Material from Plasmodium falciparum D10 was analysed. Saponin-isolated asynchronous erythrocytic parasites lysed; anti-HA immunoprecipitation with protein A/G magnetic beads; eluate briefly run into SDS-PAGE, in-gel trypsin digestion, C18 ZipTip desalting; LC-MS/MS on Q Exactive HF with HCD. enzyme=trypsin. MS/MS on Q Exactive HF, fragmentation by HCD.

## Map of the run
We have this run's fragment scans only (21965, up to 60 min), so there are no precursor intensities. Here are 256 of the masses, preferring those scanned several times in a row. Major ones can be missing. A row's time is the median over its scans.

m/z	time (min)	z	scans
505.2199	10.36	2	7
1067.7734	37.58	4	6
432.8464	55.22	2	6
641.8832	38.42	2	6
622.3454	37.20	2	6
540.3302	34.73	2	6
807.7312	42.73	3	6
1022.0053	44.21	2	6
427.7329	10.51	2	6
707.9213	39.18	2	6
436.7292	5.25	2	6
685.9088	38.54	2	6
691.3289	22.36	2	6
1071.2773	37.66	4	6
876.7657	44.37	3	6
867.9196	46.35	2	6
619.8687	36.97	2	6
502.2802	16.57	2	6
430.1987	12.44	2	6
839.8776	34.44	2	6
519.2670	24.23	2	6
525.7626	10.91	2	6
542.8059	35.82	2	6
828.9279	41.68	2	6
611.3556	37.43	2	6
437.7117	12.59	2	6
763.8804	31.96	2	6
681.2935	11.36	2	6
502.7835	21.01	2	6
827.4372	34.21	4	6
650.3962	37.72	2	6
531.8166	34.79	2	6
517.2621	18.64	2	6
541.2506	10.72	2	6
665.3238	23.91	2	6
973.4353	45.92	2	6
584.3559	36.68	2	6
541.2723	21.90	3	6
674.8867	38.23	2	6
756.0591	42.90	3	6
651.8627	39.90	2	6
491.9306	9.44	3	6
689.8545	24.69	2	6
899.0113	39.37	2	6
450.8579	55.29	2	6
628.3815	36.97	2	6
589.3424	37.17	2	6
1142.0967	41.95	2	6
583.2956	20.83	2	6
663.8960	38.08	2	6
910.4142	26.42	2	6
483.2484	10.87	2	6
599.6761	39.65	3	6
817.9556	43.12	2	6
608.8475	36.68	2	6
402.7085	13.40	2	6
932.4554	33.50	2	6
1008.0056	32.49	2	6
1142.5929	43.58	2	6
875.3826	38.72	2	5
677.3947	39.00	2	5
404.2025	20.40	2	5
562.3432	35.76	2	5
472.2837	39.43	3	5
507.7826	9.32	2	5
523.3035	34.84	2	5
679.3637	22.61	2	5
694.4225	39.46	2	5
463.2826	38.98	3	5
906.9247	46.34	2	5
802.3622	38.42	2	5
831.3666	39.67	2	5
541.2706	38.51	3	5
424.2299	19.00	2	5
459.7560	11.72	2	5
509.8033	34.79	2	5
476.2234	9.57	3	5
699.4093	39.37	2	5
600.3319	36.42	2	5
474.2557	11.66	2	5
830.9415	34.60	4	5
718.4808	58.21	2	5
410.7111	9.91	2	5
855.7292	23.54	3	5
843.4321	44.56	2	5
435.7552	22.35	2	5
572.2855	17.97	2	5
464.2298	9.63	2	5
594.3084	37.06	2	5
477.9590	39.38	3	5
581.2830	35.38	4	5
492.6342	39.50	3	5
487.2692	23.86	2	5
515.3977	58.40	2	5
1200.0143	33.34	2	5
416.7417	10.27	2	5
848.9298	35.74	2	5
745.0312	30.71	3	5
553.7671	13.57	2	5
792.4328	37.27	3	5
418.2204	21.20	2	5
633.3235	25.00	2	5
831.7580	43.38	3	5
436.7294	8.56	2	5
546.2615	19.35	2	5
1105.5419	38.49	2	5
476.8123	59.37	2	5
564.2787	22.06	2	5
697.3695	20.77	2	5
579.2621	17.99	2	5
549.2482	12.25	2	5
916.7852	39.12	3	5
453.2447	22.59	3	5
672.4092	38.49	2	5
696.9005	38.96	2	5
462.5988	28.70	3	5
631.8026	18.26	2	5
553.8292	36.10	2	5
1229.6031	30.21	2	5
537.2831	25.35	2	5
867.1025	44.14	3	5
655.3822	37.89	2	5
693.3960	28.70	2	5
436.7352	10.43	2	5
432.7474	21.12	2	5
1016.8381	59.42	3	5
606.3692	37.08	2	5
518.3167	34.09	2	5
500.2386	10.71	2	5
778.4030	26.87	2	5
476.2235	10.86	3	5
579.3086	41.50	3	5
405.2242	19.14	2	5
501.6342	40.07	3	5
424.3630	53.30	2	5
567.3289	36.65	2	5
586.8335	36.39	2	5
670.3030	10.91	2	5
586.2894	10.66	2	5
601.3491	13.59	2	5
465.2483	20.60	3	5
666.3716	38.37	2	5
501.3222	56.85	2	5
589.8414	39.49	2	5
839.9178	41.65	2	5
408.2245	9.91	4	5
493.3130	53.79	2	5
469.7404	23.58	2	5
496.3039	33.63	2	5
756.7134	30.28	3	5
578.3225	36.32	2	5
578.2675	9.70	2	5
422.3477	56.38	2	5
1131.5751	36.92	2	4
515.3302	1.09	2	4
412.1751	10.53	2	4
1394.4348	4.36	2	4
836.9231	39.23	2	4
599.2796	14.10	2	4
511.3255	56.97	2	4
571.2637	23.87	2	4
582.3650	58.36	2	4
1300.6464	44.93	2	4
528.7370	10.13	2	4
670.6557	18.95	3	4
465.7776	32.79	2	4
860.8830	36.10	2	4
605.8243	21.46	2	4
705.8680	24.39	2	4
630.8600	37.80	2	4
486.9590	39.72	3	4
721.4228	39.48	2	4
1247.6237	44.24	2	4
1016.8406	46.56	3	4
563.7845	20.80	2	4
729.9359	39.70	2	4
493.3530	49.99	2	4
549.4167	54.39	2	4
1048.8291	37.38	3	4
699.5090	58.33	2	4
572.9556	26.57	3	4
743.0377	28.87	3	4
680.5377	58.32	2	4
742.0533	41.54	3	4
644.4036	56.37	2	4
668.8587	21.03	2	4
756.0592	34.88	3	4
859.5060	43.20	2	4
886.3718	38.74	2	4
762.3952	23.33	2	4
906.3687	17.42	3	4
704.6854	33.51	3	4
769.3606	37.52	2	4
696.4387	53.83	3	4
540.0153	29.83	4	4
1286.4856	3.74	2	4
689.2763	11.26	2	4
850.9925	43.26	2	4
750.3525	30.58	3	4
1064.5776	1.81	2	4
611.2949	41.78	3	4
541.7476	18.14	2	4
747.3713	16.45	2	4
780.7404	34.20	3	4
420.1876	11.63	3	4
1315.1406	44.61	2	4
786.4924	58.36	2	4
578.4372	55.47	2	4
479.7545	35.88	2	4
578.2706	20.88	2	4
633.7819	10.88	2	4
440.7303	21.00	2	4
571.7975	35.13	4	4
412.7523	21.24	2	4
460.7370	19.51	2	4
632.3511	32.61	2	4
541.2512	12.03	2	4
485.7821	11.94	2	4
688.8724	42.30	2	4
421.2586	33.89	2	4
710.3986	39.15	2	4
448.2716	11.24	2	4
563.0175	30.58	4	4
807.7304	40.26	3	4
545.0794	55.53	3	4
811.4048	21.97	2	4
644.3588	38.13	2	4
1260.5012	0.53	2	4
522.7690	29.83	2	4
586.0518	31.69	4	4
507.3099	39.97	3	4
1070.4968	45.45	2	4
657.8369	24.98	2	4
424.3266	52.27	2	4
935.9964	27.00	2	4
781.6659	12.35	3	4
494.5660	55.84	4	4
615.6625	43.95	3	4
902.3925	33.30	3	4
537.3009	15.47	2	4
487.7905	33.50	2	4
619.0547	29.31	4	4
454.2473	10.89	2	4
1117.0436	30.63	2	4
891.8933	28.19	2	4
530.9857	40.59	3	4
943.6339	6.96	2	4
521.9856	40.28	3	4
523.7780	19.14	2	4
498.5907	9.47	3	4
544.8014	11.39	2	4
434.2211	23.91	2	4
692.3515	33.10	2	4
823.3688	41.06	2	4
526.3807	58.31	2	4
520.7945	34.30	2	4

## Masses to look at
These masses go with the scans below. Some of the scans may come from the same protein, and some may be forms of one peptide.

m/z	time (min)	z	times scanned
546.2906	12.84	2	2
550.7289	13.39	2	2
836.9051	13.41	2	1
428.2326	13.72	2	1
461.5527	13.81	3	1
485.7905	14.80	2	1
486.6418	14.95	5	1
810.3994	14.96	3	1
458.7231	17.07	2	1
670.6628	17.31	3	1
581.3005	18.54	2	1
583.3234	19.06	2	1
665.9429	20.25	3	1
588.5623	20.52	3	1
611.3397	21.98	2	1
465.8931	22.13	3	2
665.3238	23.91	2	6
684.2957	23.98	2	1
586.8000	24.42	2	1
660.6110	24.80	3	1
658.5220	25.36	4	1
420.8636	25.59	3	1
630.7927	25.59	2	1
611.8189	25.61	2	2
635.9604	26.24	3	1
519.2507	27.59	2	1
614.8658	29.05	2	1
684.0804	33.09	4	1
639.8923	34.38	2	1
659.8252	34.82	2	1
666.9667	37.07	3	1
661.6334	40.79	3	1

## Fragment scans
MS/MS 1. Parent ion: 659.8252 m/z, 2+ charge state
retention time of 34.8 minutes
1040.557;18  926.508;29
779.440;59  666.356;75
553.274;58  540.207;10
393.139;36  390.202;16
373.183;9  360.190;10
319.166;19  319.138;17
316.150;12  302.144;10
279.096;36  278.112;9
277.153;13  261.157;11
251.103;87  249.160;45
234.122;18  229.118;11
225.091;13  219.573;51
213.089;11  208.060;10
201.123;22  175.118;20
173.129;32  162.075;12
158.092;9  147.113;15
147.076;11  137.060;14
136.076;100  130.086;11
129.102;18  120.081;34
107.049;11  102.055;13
Fragment assignments: 175.12 = y1 +R, 553.27 = y5, 666.36 = y6 +I, 779.44 = y7 +L, 926.51 = y8 +F, 1040.56 = y9 +N, 279.10 = b2 +DY, 393.14 = b3 +N, 540.21 = b4 +F, 158.09 = y1-NH3, 302.14 = y3-NH3, 373.18 = y4-NH3, 251.10 = a2, 249.16 = IY-CO internal, 261.16 = FL internal, 277.15 = IY internal, 278.11 = YN internal, 120.08 = imm. F, 136.08 = imm. Y
Candidates, best first:
#1 DYNFLIYAGSR (confidence 99%)

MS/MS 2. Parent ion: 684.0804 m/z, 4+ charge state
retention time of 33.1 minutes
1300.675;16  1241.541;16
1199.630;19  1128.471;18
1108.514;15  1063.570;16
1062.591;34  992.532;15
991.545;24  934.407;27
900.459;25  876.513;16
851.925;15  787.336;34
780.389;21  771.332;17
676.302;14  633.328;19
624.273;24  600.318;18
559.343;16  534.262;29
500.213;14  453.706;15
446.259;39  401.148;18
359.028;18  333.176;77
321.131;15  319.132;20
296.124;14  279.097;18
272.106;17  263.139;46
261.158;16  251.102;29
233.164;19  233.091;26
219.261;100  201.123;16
Fragment assignments: 333.18 = y3 +GEK, 446.26 = y4 +I, 559.34 = y5 +L, 876.51 = y8 +GFL, 991.55 = y9 +D, 1062.59 = y10 +A, 1199.63 = y11 +H, 600.32 = y11^2, 1300.68 = y12 +T, 851.93 = y15^2 +C(cam)E(me)V, 900.46 = y16^2 +P, 279.10 = b2 +YD, 787.34 = b7, 934.41 = b8 +F, 251.10 = a2, 201.12 = VT internal, 233.16 = FL-CO internal, 261.16 = FL internal, 401.15 = PC(cam)E(me) internal, 500.21 = PC(cam)E(me)V internal
Candidates, best first:
#1 YDSVHGQFPC(cam)E(me)VTHADGFLLIGEK (confidence 85%)

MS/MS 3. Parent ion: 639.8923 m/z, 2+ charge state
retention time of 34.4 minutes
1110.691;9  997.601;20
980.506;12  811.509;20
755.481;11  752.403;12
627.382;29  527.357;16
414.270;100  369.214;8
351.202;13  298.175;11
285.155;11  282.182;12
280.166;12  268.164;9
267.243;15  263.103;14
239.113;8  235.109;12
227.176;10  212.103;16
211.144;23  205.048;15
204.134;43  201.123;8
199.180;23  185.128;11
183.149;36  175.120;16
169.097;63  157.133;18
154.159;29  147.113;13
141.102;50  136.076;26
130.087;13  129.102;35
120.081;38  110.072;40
Fragment assignments: 147.11 = y1 +K, 204.13 = y2 +G, 414.27 = y4 +PI, 527.36 = y5 +L, 811.51 = y8 +GNI, 997.60 = y10 +SV, 1110.69 = y11 +L, 169.10 = b2 +AP, 282.18 = b3 +L, 369.21 = b4 +S, 129.10 = y1-H2O, 130.09 = y1-NH3, 351.20 = b4-H2O, 141.10 = a2, 183.15 = PL-CO internal, 199.18 = IL-CO internal, 201.12 = LS internal, 211.14 = PL internal, 227.18 = IL internal, 268.16 = PIG internal, 280.17 = PLS-H2O internal, 285.16 = GNI internal, 298.18 = PLS internal
Candidates, best first:
#1 APLSVGNILPIGK (confidence 99%)

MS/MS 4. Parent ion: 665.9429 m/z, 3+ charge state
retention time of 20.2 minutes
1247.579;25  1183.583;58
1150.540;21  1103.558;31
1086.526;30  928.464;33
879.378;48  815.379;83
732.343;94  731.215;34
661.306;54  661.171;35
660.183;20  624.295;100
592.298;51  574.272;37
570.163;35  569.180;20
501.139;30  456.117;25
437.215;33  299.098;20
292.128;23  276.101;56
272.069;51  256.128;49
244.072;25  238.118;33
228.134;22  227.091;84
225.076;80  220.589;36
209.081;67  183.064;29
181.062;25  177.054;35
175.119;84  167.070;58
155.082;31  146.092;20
Fragment assignments: 175.12 = y1 +R, 437.22 = y3 +FD, 574.27 = y4 +H, 661.31 = y5 +S, 732.34 = y6 +A, 879.38 = y7 +M(ox), 1150.54 = y10 +GTL, 1247.58 = y11 +P, 624.30 = y11^2, 815.38 = y7-CH4SO, 928.46 = y8-CH4SO, 1086.53 = y10-CH4SO, 1183.58 = y11-CH4SO, 592.30 = y11-CH4SO^2, 272.07 = b2-NH3, 501.14 = b4-NH3, 660.18 = b5-H2O, 661.17 = b5-NH3, 238.12 = PGT-H2O internal, 256.13 = PGT internal
Candidates, best first:
#1 QC(cam)DNC(cam)APGTLM(ox)ASHFDR (confidence 99%)

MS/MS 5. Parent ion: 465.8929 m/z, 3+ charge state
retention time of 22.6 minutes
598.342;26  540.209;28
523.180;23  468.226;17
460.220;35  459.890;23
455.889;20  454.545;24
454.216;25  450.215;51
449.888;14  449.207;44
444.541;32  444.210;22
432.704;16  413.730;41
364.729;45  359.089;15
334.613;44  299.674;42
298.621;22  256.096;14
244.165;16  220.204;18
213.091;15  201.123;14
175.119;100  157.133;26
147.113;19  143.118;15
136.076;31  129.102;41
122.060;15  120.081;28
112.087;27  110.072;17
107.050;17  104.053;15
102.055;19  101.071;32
Fragment assignments: 175.12 = y1 +R, 364.73 = y6^2, 598.34 = y5-NH3, 299.67 = y5-NH3^2, 413.73 = y7-NH3^2, 101.07 = a1, 459.89 = p-H2O^3, 460.22 = p-NH3^3, 112.09 = imm. R-NH3
Candidates, best first:
#1 QSVEADINGLRR plus a calcium ion in place of two protons (+37.947 Da), site not determined (confidence 25%)

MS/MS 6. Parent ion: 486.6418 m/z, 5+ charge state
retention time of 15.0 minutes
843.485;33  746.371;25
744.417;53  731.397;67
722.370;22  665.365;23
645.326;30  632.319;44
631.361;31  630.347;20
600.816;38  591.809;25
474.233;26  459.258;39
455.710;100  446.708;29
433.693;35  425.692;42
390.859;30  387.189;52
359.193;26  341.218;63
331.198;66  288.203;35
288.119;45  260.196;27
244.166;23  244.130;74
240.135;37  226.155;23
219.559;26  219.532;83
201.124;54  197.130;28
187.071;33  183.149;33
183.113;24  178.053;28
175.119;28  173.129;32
Fragment assignments: 260.20 = y2 +IK, 600.82 = y10^2, 201.12 = b2 +VT, 387.19 = b4 +GE, 591.81 = y10-H2O^2, 183.11 = b2-H2O, 240.14 = b3-H2O, 173.13 = a2, 359.19 = a4, 288.12 = TGE internal
Candidates, best first:
#1 VTGEIENNEDKEDEEGRKPIK (confidence 90%)

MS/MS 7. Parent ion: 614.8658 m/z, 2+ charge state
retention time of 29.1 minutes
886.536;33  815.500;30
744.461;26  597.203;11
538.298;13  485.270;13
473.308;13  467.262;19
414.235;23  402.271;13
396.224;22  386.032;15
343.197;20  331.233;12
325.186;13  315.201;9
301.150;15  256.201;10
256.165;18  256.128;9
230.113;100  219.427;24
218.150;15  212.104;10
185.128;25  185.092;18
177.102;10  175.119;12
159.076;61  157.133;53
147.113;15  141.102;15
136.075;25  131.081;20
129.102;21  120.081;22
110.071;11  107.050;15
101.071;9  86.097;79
Fragment assignments: 147.11 = y1 +K, 218.15 = y2 +A, 331.23 = y3 +I, 402.27 = y4 +A, 473.31 = y5 +A, 744.46 = y8 +GTI, 815.50 = y9 +A, 886.54 = y10 +A, 159.08 = b2 +SA, 230.11 = b3 +A, 343.20 = b4 +L, 414.24 = b5 +A, 485.27 = b6 +A, 129.10 = y1-H2O, 212.10 = b3-H2O, 325.19 = b4-H2O, 396.22 = b5-H2O, 467.26 = b6-H2O, 131.08 = a2, 315.20 = a4, 157.13 = AL-CO internal, 185.13 = AL internal, 256.17 = AAL internal, 301.15 = AAGT internal, 86.10 = imm. L/I
Candidates, best first:
#1 SAALAAGTIAAIAK (confidence 99%)

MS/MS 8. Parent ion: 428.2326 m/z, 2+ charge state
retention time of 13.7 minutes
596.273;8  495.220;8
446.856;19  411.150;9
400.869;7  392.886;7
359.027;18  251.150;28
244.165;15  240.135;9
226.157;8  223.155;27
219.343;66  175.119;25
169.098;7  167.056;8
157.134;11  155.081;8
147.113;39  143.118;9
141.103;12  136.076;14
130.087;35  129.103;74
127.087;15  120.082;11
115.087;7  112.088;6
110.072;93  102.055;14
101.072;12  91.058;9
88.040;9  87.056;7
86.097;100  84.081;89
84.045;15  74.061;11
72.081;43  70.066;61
Fragment assignments: 147.11 = y1 +K, 251.15 = b2 +HI, 495.22 = b4 +ED, 596.27 = b5 +T, 129.10 = y1-H2O, 130.09 = y1-NH3, 223.16 = a2, 74.06 = imm. T, 84.05 = imm. E-H2O, 84.08 = imm. K-NH3, 86.10 = imm. L/I, 88.04 = imm. D, 102.06 = imm. E, 110.07 = imm. H
Candidates, best first:
#1 HIEDTLK (confidence 95%)

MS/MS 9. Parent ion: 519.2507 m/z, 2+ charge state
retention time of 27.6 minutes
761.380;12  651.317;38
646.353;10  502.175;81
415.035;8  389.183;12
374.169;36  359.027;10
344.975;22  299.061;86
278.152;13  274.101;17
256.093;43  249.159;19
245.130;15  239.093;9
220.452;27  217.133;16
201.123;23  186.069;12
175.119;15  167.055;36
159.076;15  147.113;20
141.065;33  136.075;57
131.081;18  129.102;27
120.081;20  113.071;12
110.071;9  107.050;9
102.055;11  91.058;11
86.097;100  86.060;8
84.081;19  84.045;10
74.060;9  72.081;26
Fragment assignments: 147.11 = y1 +K, 278.15 = y2 +M, 651.32 = y5 +PFE, 159.08 = b2 +GT, 274.10 = b3 +D, 129.10 = y1-H2O, 389.18 = y3-H2O, 141.07 = b2-H2O, 256.09 = b3-H2O, 131.08 = a2, 374.17 = PFE internal, 74.06 = imm. T, 84.05 = imm. E-H2O, 84.08 = imm. K-NH3, 86.10 = imm. L/I, 102.06 = imm. E, 120.08 = imm. F
Candidates, best first:
#1 GTDIPFEMK (confidence 99%)

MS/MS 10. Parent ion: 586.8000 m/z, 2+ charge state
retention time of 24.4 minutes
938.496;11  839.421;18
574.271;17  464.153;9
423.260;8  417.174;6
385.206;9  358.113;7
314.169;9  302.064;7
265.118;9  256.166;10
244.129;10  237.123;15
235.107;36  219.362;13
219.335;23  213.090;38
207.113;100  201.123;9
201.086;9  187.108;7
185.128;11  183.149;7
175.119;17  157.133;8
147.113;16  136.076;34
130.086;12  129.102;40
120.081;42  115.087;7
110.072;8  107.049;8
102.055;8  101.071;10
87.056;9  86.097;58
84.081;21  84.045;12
Fragment assignments: 147.11 = y1 +K, 423.26 = y3 +YL, 839.42 = y7, 938.50 = y8 +V, 235.11 = b2 +SF, 129.10 = y1-H2O, 130.09 = y1-NH3, 207.11 = a2, 187.11 = VS internal, 237.12 = TY-CO internal, 265.12 = TY internal, 417.17 = SNNT internal, 84.08 = imm. K-NH3, 86.10 = imm. L/I, 87.06 = imm. N, 120.08 = imm. F, 136.08 = imm. Y
Candidates, best first:
#1 SFVSNNTYLK (confidence 90%)

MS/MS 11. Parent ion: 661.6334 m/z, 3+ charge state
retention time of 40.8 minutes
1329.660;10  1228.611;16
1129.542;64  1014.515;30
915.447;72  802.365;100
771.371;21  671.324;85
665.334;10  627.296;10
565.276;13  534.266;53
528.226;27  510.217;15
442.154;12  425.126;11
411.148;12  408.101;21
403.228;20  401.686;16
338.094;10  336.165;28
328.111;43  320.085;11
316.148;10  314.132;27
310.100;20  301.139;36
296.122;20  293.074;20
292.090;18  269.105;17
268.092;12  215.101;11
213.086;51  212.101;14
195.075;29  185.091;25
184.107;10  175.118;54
Fragment assignments: 175.12 = y1 +R, 403.23 = y3 +LD, 534.27 = y4 +M, 671.32 = y5 +H, 336.17 = y5^2, 802.37 = y6 +M, 401.69 = y6^2, 915.45 = y7 +I, 1014.52 = y8 +V, 1129.54 = y9 +D, 565.28 = y9^2, 1228.61 = y10 +V, 1329.66 = y11 +T, 665.33 = y11^2, 771.37 = y13^2 +PD, 212.10 = b2 +NP, 442.15 = b4 +DD, 195.08 = b2-NH3, 310.10 = b3-NH3, 425.13 = b4-NH3, 184.11 = a2, 185.09 = PD-CO internal, 213.09 = PD internal, 215.10 = VD internal, 269.11 = MH internal, 296.12 = PDT-H2O internal, 314.13 = PDT internal, 316.15 = DTV internal, 328.11 = PDD internal, 528.23 = PDTVD internal, 627.30 = PDTVDV internal
Candidates, best first:
#1 NPDDPDTVDVIMHMLDR (confidence 99%)

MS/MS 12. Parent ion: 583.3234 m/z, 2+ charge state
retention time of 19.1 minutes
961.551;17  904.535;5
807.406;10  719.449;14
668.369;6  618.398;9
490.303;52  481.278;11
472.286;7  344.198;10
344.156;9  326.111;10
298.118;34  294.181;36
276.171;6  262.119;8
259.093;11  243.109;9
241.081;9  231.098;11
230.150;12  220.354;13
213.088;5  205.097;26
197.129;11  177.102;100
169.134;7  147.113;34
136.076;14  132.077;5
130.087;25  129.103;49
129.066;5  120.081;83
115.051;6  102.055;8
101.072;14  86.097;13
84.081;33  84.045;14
Fragment assignments: 147.11 = y1 +K, 294.18 = y2 +F, 490.30 = y4 +PV, 618.40 = y5 +K, 719.45 = y6 +T, 961.55 = y9 +GGQ, 481.28 = y9^2, 205.10 = b2 +GF, 262.12 = b3 +G, 129.10 = y1-H2O, 130.09 = y1-NH3, 276.17 = y2-H2O, 177.10 = a2, 115.05 = GG internal, 169.13 = PV-CO internal, 197.13 = PV internal, 230.15 = TK internal, 243.11 = GGQ internal, 344.16 = GGQT internal, 344.20 = PVF internal, 84.05 = imm. Q-NH3, 84.08 = imm. K-NH3, 101.07 = imm. Q, 120.08 = imm. F
Candidates, best first:
#1 GFGGQTKPVFK (confidence 99%)

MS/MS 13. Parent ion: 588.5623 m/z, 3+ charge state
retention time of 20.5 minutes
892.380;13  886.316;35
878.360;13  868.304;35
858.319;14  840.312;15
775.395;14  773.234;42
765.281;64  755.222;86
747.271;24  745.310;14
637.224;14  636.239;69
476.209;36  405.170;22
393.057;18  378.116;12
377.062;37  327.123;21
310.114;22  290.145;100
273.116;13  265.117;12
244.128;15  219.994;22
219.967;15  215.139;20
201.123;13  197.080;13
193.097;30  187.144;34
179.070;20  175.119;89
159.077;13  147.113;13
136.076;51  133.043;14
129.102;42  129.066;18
Fragment assignments: 175.12 = y1 +R, 290.15 = y2 +D, 405.17 = y3 +D, 476.21 = y4 +A, 636.24 = y5 +C(cam), 765.28 = y6 +E, 878.36 = y7 +L, 773.23 = b6, 886.32 = b7 +L, 273.12 = y2-NH3, 310.11 = y5-NH3^2, 747.27 = y6-H2O, 755.22 = b6-H2O, 378.12 = b6-H2O^2, 868.30 = b7-H2O, 858.32 = a7, 133.04 = imm. C(cam)
Candidates, best first:
#1 EC(pam)C(cam)HGDLLEC(cam)ADDR (confidence 70%)

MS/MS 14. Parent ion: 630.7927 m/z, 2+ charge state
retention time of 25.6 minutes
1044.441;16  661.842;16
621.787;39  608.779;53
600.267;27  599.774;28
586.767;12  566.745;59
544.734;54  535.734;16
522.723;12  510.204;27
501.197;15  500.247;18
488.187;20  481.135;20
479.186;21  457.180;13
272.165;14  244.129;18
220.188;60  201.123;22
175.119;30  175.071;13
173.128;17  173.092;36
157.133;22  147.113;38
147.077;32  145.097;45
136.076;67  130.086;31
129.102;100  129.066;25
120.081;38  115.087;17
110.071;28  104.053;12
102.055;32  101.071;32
Fragment assignments: 147.11 = y1 +K, 173.09 = b2 +TA, 244.13 = b3 +A, 129.10 = y1-H2O, 130.09 = y1-NH3, 145.10 = a2, 621.79 = p-H2O^2, 102.06 = imm. E, 120.08 = imm. F
Candidates, best first:
#1 TAAENEFVTLK with a calcium ion in place of two protons (+37.947 Da) (unlocalised) (confidence 40%)

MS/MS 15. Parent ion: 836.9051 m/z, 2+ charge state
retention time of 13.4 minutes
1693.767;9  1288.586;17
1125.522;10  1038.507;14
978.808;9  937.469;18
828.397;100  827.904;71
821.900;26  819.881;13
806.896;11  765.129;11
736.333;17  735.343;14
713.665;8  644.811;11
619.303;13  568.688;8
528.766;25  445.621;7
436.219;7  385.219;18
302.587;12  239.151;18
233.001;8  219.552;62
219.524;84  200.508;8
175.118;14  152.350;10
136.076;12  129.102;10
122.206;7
Fragment assignments: 175.12 = y1 +R, 436.22 = y4 +SSS, 736.33 = y6 +HY, 1038.51 = y9 +SSK, 1125.52 = y10 +S, 1288.59 = y11 +Y, 644.81 = y11^2, 385.22 = b3 +(ac)-SVR, 937.47 = b8, 619.30 = b10^2 +HY, 528.77 = b9-H2O^2, 827.90 = p-H2O^2, 828.40 = p-NH3^2, 136.08 = imm. Y
Candidates, best first:
#1 (ac)-SVRYSSSKHYSSSR (confidence 90%)

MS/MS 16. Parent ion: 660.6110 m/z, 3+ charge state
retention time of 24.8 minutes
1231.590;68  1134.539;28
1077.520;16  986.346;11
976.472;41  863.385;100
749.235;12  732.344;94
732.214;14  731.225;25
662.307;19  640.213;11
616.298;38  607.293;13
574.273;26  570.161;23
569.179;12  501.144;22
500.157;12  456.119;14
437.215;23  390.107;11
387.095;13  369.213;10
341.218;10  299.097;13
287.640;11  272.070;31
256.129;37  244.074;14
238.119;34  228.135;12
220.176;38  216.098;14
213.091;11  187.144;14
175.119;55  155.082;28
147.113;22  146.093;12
Against scan 4, the neutral mass is about 16.00 Da lighter. The peaks in common include that scan's y1, y3, y4 and y6. Shifted by that mass, divided by the ion's charge: scan 4's y7 to 863.39, y10 to 1134.54, y11 to 1231.59, y11^2 to 616.30.
Fragment assignments: 175.12 = y1 +R, 437.22 = y3 +FD, 574.27 = y4 +H, 287.64 = y4^2, 732.34 = y6 +AS, 863.39 = y7 +M, 976.47 = y8 +L, 1077.52 = y9 +T, 1134.54 = y10 +G, 1231.59 = y11 +P, 616.30 = y11^2, 749.24 = b6, 607.29 = y11-H2O^2, 272.07 = b2-NH3, 387.10 = b3-NH3, 500.16 = b4-H2O, 501.14 = b4-NH3, 731.23 = b6-H2O, 732.21 = b6-NH3, 986.35 = b9-H2O, 155.08 = PG internal, 238.12 = PGT-H2O internal, 256.13 = PGT internal, 369.21 = PGTL internal, 390.11 = C(cam)DN internal
Candidates, best first:
#1 QC(cam)DNC(cam)APGTLMASHFDR (confidence 99%)

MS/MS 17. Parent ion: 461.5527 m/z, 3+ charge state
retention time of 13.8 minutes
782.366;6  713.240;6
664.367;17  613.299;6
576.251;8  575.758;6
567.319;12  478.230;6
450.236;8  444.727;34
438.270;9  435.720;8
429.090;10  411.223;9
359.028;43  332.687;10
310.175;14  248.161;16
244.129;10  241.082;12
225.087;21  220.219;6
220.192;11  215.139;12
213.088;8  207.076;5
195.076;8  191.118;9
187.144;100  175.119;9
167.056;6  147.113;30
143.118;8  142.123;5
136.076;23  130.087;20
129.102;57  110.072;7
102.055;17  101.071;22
Fragment assignments: 147.11 = y1 +K, 310.18 = y2 +Y, 438.27 = y3 +K, 782.37 = y6 +DND, 215.14 = b2 +TL, 129.10 = y1-H2O, 130.09 = y1-NH3, 575.76 = y9-H2O^2, 576.25 = y9-NH3^2, 187.14 = a2, 101.07 = imm. Q, 102.06 = imm. E, 136.08 = imm. Y
Candidates, best first:
#1 TLQEEDNDKYK (confidence 99%)

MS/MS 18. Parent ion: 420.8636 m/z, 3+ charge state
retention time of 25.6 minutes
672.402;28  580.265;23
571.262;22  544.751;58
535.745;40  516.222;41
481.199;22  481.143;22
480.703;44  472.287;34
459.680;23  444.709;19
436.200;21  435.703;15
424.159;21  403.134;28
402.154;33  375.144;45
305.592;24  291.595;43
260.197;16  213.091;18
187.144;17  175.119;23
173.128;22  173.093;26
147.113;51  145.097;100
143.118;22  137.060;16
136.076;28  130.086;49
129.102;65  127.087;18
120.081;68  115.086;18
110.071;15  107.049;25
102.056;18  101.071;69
Fragment assignments: 147.11 = y1 +K, 260.20 = y2 +L, 444.71 = y7^2, 544.75 = y9^2 +AE, 580.27 = y10^2 +A, 173.09 = b2 +TA, 129.10 = y1-H2O, 130.09 = y1-NH3, 435.70 = y7-H2O^2, 436.20 = y7-NH3^2, 535.75 = y9-H2O^2, 571.26 = y10-H2O^2, 145.10 = a2, 102.06 = imm. E, 120.08 = imm. F
Candidates, best first:
#1 TAAENEFVTLK plus a calcium ion in place of two protons (+37.947 Da), site not determined (confidence 90%)

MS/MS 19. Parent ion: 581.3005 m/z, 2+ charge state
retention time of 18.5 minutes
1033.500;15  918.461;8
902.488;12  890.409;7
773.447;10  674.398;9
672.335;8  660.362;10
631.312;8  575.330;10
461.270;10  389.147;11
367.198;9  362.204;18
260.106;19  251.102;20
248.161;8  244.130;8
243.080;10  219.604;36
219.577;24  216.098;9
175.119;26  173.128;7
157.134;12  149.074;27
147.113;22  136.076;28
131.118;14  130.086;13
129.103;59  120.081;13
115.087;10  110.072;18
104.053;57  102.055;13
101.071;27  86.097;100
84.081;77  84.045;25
Fragment assignments: 175.12 = y1 +R, 575.33 = y4 +LIC(pam), 674.40 = y5 +V, 918.46 = y7 +DE, 1033.50 = y8 +D, 244.13 = b2 +KD, 84.05 = imm. E-H2O, 84.08 = imm. K-NH3, 86.10 = imm. L/I, 102.06 = imm. E
Candidates, best first:
#1 KDDEVLIC(pam)R (confidence 70%)

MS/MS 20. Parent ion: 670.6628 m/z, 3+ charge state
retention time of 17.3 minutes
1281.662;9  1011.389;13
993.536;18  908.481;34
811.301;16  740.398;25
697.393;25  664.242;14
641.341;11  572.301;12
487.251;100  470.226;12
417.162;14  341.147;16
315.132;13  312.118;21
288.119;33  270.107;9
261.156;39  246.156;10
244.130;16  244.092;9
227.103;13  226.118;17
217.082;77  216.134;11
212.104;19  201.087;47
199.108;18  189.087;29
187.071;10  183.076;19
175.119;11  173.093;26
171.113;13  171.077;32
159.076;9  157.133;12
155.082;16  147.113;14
Fragment assignments: 147.11 = y1 +K, 261.16 = y2 +N, 487.25 = y4 +PE, 244.13 = y4^2, 697.39 = y6 +PL, 908.48 = y8 +PN, 641.34 = y12^2, 740.40 = y14^2 +PT, 217.08 = b2 +TD, 288.12 = b3 +A, 417.16 = b4 +E, 470.23 = y4-NH3, 270.11 = b3-H2O, 189.09 = a2, 159.08 = TG internal, 171.11 = PT-CO internal, 173.09 = AE-CO internal, 183.08 = AE-H2O internal, 187.07 = DA internal, 199.11 = PT internal, 201.09 = AE internal, 212.10 = NP internal, 216.13 = SK internal, 227.10 = PE internal, 244.09 = EN internal, 315.13 = AEN internal, 341.15 = ENP internal, 572.30 = PTTGSK internal
Candidates, best first:
#1 TDAENPTTGSKPNPLPENK (confidence 99%)

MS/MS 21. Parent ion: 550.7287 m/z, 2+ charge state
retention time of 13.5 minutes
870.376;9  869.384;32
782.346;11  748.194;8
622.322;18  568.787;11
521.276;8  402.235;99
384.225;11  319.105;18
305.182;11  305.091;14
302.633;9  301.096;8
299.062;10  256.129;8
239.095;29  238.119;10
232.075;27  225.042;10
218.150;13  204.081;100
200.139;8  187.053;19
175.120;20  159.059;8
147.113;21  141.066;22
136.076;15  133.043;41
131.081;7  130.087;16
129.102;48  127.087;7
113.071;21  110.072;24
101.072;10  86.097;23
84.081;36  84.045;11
Fragment assignments: 147.11 = y1 +K, 218.15 = y2 +A, 305.18 = y3 +S, 402.24 = y4 +P, 622.32 = y6 +GY, 782.35 = y7 +C(cam), 869.38 = y8 +S, 232.08 = b2 +C(cam)A, 319.11 = b3 +S, 129.10 = y1-H2O, 130.09 = y1-NH3, 200.14 = y2-H2O, 384.23 = y4-H2O, 301.10 = b3-H2O, 133.04 = a1, 204.08 = a2, 238.12 = PSA-H2O internal, 256.13 = PSA internal, 305.09 = SC(cam)G internal, 84.08 = imm. K-NH3, 136.08 = imm. Y
Candidates, best first:
#1 C(cam)ASC(cam)GYPSAK (confidence 99%)

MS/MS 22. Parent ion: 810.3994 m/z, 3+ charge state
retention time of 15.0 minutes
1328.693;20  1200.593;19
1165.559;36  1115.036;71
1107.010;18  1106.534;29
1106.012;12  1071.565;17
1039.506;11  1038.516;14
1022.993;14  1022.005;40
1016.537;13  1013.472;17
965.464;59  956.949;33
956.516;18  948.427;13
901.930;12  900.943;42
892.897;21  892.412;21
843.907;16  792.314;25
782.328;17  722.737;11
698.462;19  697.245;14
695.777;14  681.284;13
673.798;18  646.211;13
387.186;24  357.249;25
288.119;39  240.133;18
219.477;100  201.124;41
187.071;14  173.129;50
Fragment assignments: 357.25 = y3 +PIK, 698.46 = y6 +GRK, 1071.57 = y9 +DEE, 1328.69 = y11 +KE, 843.91 = y14^2 +NED, 900.94 = y15^2 +N, 965.46 = y16^2 +E, 1022.01 = y17^2 +I, 1115.04 = y19^2 +GE, 1165.56 = y20^2 +T, 201.12 = b2 +VT, 387.19 = b4 +GE, 892.41 = y15-NH3^2, 956.95 = y16-NH3^2, 1013.47 = y17-NH3^2, 1106.01 = y19-H2O^2, 1106.53 = y19-NH3^2, 240.13 = b3-H2O, 173.13 = a2, 187.07 = GE internal, 288.12 = TGE internal
Candidates, best first:
#1 VTGEIENNEDKEDEEGRKPIK (confidence 99%)

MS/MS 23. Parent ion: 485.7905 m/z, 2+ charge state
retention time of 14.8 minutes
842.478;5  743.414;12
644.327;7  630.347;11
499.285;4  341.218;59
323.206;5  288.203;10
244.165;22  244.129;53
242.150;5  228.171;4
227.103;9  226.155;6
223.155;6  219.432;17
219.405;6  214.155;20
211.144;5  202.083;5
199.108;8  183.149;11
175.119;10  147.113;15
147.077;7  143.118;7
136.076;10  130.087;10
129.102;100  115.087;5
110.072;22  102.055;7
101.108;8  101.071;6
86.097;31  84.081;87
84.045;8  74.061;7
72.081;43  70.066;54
Fragment assignments: 147.11 = y1 +K, 244.17 = y2 +P, 341.22 = y3 +P, 499.29 = y5 +SA, 743.41 = y7 +IM, 842.48 = y8 +V, 228.17 = b2 +KV, 129.10 = y1-H2O, 130.09 = y1-NH3, 226.16 = y2-H2O, 323.21 = y3-H2O, 211.14 = b2-NH3, 101.11 = a1, 70.07 = imm. P, 72.08 = imm. V, 84.08 = imm. K-NH3, 86.10 = imm. L/I
Candidates, best first:
#1 KVIMSAPPK (confidence 99%)

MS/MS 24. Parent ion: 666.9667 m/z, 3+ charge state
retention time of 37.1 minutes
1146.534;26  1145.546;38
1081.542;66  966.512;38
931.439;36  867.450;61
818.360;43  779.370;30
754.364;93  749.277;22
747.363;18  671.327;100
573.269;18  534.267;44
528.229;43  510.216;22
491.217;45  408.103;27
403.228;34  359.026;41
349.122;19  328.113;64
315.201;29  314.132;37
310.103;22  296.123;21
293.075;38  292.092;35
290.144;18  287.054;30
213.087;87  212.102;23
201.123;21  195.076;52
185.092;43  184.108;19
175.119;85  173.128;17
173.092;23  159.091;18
Compared with scan 11, this peptide measures about 16.00 Da heavier. The peaks in common include scan 11's b2, y1, y3, y4 and y5. Moved by the same mass, divided by the ion's charge: that scan's y6 to 818.36, y7 to 931.44, y9 to 1145.55, y9^2 to 573.27, y13^2 to 779.37.
Fragment assignments: 175.12 = y1 +R, 290.14 = y2 +D, 403.23 = y3 +L, 534.27 = y4 +M, 671.33 = y5 +H, 818.36 = y6 +M(ox), 931.44 = y7 +I, 1145.55 = y9 +DV, 573.27 = y9^2, 779.37 = y13^2, 212.10 = b2 +NP, 754.36 = y6-CH4SO, 867.45 = y7-CH4SO, 966.51 = y8-CH4SO, 1081.54 = y9-CH4SO, 195.08 = b2-NH3, 310.10 = b3-NH3, 184.11 = a2, 296.12 = PDT-H2O internal, 314.13 = PDT internal, 328.11 = PDD internal, 528.23 = PDTVD internal
Candidates, best first:
#1 NPDDPDTVDVIM(ox)HMLDR (confidence 99%)

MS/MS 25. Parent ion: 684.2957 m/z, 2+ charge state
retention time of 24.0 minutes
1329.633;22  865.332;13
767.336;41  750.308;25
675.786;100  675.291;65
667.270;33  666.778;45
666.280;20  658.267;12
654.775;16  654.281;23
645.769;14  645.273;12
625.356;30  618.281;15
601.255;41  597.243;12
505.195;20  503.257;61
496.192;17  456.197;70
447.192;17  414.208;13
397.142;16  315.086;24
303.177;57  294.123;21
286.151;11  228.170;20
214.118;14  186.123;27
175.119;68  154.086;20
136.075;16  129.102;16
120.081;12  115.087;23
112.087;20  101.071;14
Fragment assignments: 175.12 = y1 +R, 303.18 = y2 +Q, 503.26 = y4 +AE, 618.28 = y5 +D, 214.12 = b2 +NV, 750.31 = b7, 865.33 = b8 +D, 286.15 = y2-NH3, 414.21 = y3-H2O, 601.26 = y5-NH3, 505.20 = y9-NH3^2, 186.12 = a2, 675.29 = p-H2O^2, 675.79 = p-NH3^2, 101.07 = imm. Q, 112.09 = imm. R-NH3
Candidates, best first:
#1 NVQDAIADAEQR and a calcium ion in place of two protons (+37.947 Da), position not fixed by the fragments (confidence 40%)

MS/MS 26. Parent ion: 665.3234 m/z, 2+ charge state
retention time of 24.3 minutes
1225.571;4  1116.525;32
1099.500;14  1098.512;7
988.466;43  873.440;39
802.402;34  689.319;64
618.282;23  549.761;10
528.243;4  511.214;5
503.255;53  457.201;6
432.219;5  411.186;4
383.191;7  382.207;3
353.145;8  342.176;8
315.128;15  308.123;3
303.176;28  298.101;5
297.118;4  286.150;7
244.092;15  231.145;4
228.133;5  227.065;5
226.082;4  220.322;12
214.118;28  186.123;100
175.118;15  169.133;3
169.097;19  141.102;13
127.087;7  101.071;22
Fragment assignments: 175.12 = y1 +R, 303.18 = y2 +Q, 432.22 = y3 +E, 503.26 = y4 +A, 618.28 = y5 +D, 689.32 = y6 +A, 802.40 = y7 +I, 873.44 = y8 +A, 988.47 = y9 +D, 1116.53 = y10 +Q, 214.12 = b2 +NV, 342.18 = b3 +Q, 457.20 = b4 +D, 528.24 = b5 +A, 286.15 = y2-NH3, 1098.51 = y10-H2O, 1099.50 = y10-NH3, 549.76 = y10-H2O^2, 511.21 = b5-NH3, 186.12 = a2, 228.13 = VQ internal, 244.09 = QD internal, 315.13 = QDA internal, 101.07 = imm. Q
Candidates, best first:
#1 NVQDAIADAEQR (confidence 99%)

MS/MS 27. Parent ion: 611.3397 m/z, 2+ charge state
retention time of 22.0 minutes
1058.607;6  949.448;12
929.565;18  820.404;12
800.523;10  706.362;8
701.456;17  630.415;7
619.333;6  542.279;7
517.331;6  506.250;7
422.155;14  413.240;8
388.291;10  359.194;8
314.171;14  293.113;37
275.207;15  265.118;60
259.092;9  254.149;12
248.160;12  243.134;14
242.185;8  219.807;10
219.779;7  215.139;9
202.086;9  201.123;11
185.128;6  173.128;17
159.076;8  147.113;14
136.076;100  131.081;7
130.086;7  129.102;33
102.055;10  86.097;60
Fragment assignments: 147.11 = y1 +K, 275.21 = y2 +K, 388.29 = y3 +I, 517.33 = y4 +E, 630.42 = y5 +L, 701.46 = y6 +A, 800.52 = y7 +V, 929.57 = y8 +E, 1058.61 = y9 +E, 293.11 = b2 +YE, 422.16 = b3 +E, 129.10 = y1-H2O, 130.09 = y1-NH3, 265.12 = a2, 185.13 = AL internal, 215.14 = LE-CO internal, 242.19 = IK internal, 243.13 = LE internal, 259.09 = EE internal, 314.17 = ALE internal, 413.24 = EVAL internal, 86.10 = imm. L/I, 102.06 = imm. E, 136.08 = imm. Y
Candidates, best first:
#1 YEEVALEIKK (confidence 99%)

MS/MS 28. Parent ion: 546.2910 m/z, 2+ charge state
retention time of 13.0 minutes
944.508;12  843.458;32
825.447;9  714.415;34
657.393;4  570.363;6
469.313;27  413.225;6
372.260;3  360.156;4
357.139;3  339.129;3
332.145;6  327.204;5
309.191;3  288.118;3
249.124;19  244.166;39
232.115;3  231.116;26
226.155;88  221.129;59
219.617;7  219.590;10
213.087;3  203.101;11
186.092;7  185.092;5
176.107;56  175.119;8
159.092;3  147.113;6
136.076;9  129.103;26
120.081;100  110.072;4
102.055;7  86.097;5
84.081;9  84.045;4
Fragment assignments: 147.11 = y1 +K, 244.17 = y2 +P, 372.26 = y3 +K, 469.31 = y4 +P, 570.36 = y5 +T, 657.39 = y6 +S, 714.42 = y7 +G, 843.46 = y8 +E, 944.51 = y9 +T, 249.12 = b2 +FT, 129.10 = y1-H2O, 226.16 = y2-H2O, 825.45 = y8-H2O, 413.23 = y8-H2O^2, 231.12 = b2-H2O, 360.16 = b3-H2O, 221.13 = a2, 288.12 = TEG internal, 309.19 = TPK-H2O internal, 327.20 = TPK internal, 84.05 = imm. E-H2O, 84.08 = imm. K-NH3, 102.06 = imm. E, 120.08 = imm. F
Candidates, best first:
#1 FTEGSTPKPK (confidence 99%)

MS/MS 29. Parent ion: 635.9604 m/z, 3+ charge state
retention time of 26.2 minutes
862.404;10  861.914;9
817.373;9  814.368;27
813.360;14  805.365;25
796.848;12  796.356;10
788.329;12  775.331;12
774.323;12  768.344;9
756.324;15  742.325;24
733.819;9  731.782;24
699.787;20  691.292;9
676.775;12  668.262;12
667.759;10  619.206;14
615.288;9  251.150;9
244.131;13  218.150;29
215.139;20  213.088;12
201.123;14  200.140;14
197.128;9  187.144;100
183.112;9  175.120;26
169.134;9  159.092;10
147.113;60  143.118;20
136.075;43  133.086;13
Fragment assignments: 147.11 = y1 +K, 218.15 = y2 +A, 215.14 = b2 +TL, 667.76 = b10^2, 731.78 = b11^2 +Q, 788.33 = b12^2 +L, 200.14 = y2-H2O, 201.12 = y2-NH3, 197.13 = b2-H2O, 187.14 = a2, 136.08 = imm. Y, 668.26 = b10^2 M+1
Candidates, best first:
#1 TLNDM(ox)RQEYEQLIAK plus a calcium ion in place of two protons (+37.947 Da), site not determined (confidence 40%)

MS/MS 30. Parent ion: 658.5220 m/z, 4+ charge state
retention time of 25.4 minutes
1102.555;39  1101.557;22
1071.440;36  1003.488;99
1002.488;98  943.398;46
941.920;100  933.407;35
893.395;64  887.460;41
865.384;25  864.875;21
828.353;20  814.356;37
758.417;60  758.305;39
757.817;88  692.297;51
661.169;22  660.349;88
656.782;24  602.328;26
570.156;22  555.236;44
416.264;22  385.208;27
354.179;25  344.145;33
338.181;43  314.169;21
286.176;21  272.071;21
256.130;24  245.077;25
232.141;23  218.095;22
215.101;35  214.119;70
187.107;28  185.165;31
Fragment assignments: 232.14 = y2 +GR, 555.24 = y4 +YC(cam), 656.78 = y10^2, 692.30 = y11^2 +A, 757.82 = y12^2 +M, 814.36 = y13^2 +L, 864.88 = y14^2 +T, 893.40 = y15^2 +G, 941.92 = y16^2 +P, 1071.44 = y8-NH3, 933.41 = y16-NH3^2, 272.07 = b2-NH3, 661.17 = b5-NH3, 256.13 = PGT internal, 865.38 = y14^2 M+1
Candidates, best first:
#1 QC(cam)DNC(cam)APGTLMASHFDRDYC(cam)GR (confidence 90%)
Likely interfering peptide: VNVDEVGGEALGR (2+), giving 214.12 = b2, 416.26 = y4, 602.33 = y6, 758.42 = y8, 887.46 = y9, 1002.49 = y10, 1101.56 = y11

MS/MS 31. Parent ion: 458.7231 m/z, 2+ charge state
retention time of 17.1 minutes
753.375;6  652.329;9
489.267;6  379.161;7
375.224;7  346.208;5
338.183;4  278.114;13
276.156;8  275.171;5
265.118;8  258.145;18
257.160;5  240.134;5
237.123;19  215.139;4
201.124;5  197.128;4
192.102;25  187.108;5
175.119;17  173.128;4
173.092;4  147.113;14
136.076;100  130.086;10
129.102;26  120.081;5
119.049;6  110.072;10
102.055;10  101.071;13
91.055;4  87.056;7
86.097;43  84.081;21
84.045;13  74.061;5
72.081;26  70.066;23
Fragment assignments: 147.11 = y1 +K, 276.16 = y2 +E, 375.22 = y3 +V, 489.27 = y4 +N, 652.33 = y5 +Y, 753.38 = y6 +T, 265.12 = b2 +YT, 129.10 = y1-H2O, 130.09 = y1-NH3, 258.15 = y2-H2O, 237.12 = a2, 278.11 = YN internal, 379.16 = TYN internal, 72.08 = imm. V, 74.06 = imm. T, 84.05 = imm. E-H2O, 84.08 = imm. K-NH3, 87.06 = imm. N, 102.06 = imm. E, 136.08 = imm. Y
Candidates, best first:
#1 YTYNVEK (confidence 99%)

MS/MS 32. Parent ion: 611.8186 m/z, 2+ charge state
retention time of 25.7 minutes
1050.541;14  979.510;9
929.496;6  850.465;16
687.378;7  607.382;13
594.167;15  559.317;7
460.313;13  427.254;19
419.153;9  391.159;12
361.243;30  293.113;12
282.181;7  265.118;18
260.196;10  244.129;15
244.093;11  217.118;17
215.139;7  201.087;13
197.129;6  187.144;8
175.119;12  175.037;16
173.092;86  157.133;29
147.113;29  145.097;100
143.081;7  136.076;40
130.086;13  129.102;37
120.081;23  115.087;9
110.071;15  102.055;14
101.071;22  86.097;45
Relative to scan 18, the neutral mass is about 37.95 Da lighter. Shared peaks include that scan's b2, y1 and y2.
Fragment assignments: 147.11 = y1 +K, 260.20 = y2 +L, 361.24 = y3 +T, 460.31 = y4 +V, 607.38 = y5 +F, 850.47 = y7 +NE, 979.51 = y8 +E, 1050.54 = y9 +A, 173.09 = b2 +TA, 244.13 = b3 +A, 129.10 = y1-H2O, 130.09 = y1-NH3, 145.10 = a2, 115.09 = AA-CO internal, 143.08 = AA internal, 187.14 = TL-CO internal, 197.13 = TL-H2O internal, 201.09 = AE internal, 215.14 = TL internal, 244.09 = EN internal, 391.16 = NEF internal, 86.10 = imm. L/I, 102.06 = imm. E, 120.08 = imm. F
Candidates, best first:
#1 TAAENEFVTLK (confidence 99%)

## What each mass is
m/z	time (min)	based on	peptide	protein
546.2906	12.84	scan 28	FTEGSTPKPK	Ribosomal protein L37 (C0H4L5)
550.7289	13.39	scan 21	C(cam)ASC(cam)GYPSAK	Ribosomal protein L37 (C0H4L5)
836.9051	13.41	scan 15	(ac)-SVRYSSSKHYSSSR	-
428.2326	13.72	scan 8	HIEDTLK	Elongation factor 1-gamma, putative (A0A5K1K967)
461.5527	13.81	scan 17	TLQEEDNDKYK	60S ribosomal protein L5, putative (Q8ILL3)
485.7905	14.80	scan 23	KVIMSAPPK	Glyceraldehyde-3-phosphate dehydrogenase (Q8T6B1)
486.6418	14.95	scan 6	VTGEIENNEDKEDEEGRKPIK	60S ribosomal protein L5, putative (Q8ILL3)
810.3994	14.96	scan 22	VTGEIENNEDKEDEEGRKPIK	60S ribosomal protein L5, putative (Q8ILL3)
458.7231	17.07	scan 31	YTYNVEK	MSP1
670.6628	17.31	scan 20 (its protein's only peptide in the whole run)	TDAENPTTGSKPNPLPENK	msp1 (rests on one peptide)
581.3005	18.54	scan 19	KDDEVLIC(pam)R (uncertain)	60S ribosomal protein L26, putative (O77364), if the peptide is right
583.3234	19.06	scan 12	GFGGQTKPVFK	RPL44
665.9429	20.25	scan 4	QC(cam)DNC(cam)APGTLM(ox)ASHFDR	Ribosomal protein S27a, putative (Q8IM64)
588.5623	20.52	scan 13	EC(pam)C(cam)HGDLLEC(cam)ADDR (uncertain)	ALB of Bos taurus, a contaminant, if the peptide is right
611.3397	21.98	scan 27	YEEVALEIKK	Glyceraldehyde-3-phosphate dehydrogenase (Q8T6B1)
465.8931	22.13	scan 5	QSVEADINGLRR with a calcium ion in place of two protons (+37.947 Da); the site is not settled (only a guess)	-
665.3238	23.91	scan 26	NVQDAIADAEQR	-
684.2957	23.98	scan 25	NVQDAIADAEQR and a calcium ion in place of two protons (+37.947 Da), position not fixed by the fragments (only a guess)	-
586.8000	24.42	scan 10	SFVSNNTYLK	CCAAT-box DNA binding protein subunit B (C6KT20)
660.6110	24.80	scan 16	QC(cam)DNC(cam)APGTLMASHFDR	Ribosomal protein S27a, putative (Q8IM64)
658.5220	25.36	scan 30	QC(cam)DNC(cam)APGTLMASHFDRDYC(cam)GR	Ribosomal protein S27a, putative (Q8IM64)
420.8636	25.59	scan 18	TAAENEFVTLK + a calcium ion in place of two protons (+37.947 Da) (site open)	-
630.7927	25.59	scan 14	TAAENEFVTLK with a calcium ion in place of two protons (+37.947 Da); the site is not settled (only a guess)	-
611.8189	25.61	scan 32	TAAENEFVTLK	-
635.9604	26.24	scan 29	TLNDM(ox)RQEYEQLIAK with a calcium ion in place of two protons (+37.947 Da) (unlocalised) (only a guess)	-
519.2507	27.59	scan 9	GTDIPFEMK	Elongation factor 1-gamma, putative (A0A5K1K967)
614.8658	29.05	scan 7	SAALAAGTIAAIAK	a variant or close relative of HK
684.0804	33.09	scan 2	YDSVHGQFPC(cam)E(me)VTHADGFLLIGEK	Glyceraldehyde-3-phosphate dehydrogenase (Q8T6B1)
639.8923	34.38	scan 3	APLSVGNILPIGK	60S ribosomal protein L2 (Q8I3T9)
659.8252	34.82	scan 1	DYNFLIYAGSR	RAP2
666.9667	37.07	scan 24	NPDDPDTVDVIM(ox)HMLDR	-
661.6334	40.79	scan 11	NPDDPDTVDVIMHMLDR	-

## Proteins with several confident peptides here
- Scans 2, 23 and 27: 3 peptides of Glyceraldehyde-3-phosphate dehydrogenase (Q8T6B1). These scans cover residues 49-72, 118-126 and 258-267 of its 337 residues.
- Scans 4, 16 and 30: 2 peptides of Ribosomal protein S27a, putative (PF3D7_1402500, Q8IM64). These scans cover residues 120-141 of its 149 residues.
- Scans 6, 17 and 22: 2 peptides of 60S ribosomal protein L5, putative (PF3D7_1424100, Q8ILL3). These scans cover residues 125-145 and 209-219 of its 294 residues.
- Scans 8 and 9: 2 peptides of Elongation factor 1-gamma, putative (PF3D7_1338300, A0A5K1K967). These scans cover residues 123-129 and 357-365 of its 411 residues.
- Scans 21 and 28: 2 peptides of Ribosomal protein L37 (PF3D7_0706400, C0H4L5). These scans cover residues 37-46 and 81-90 of its 92 residues.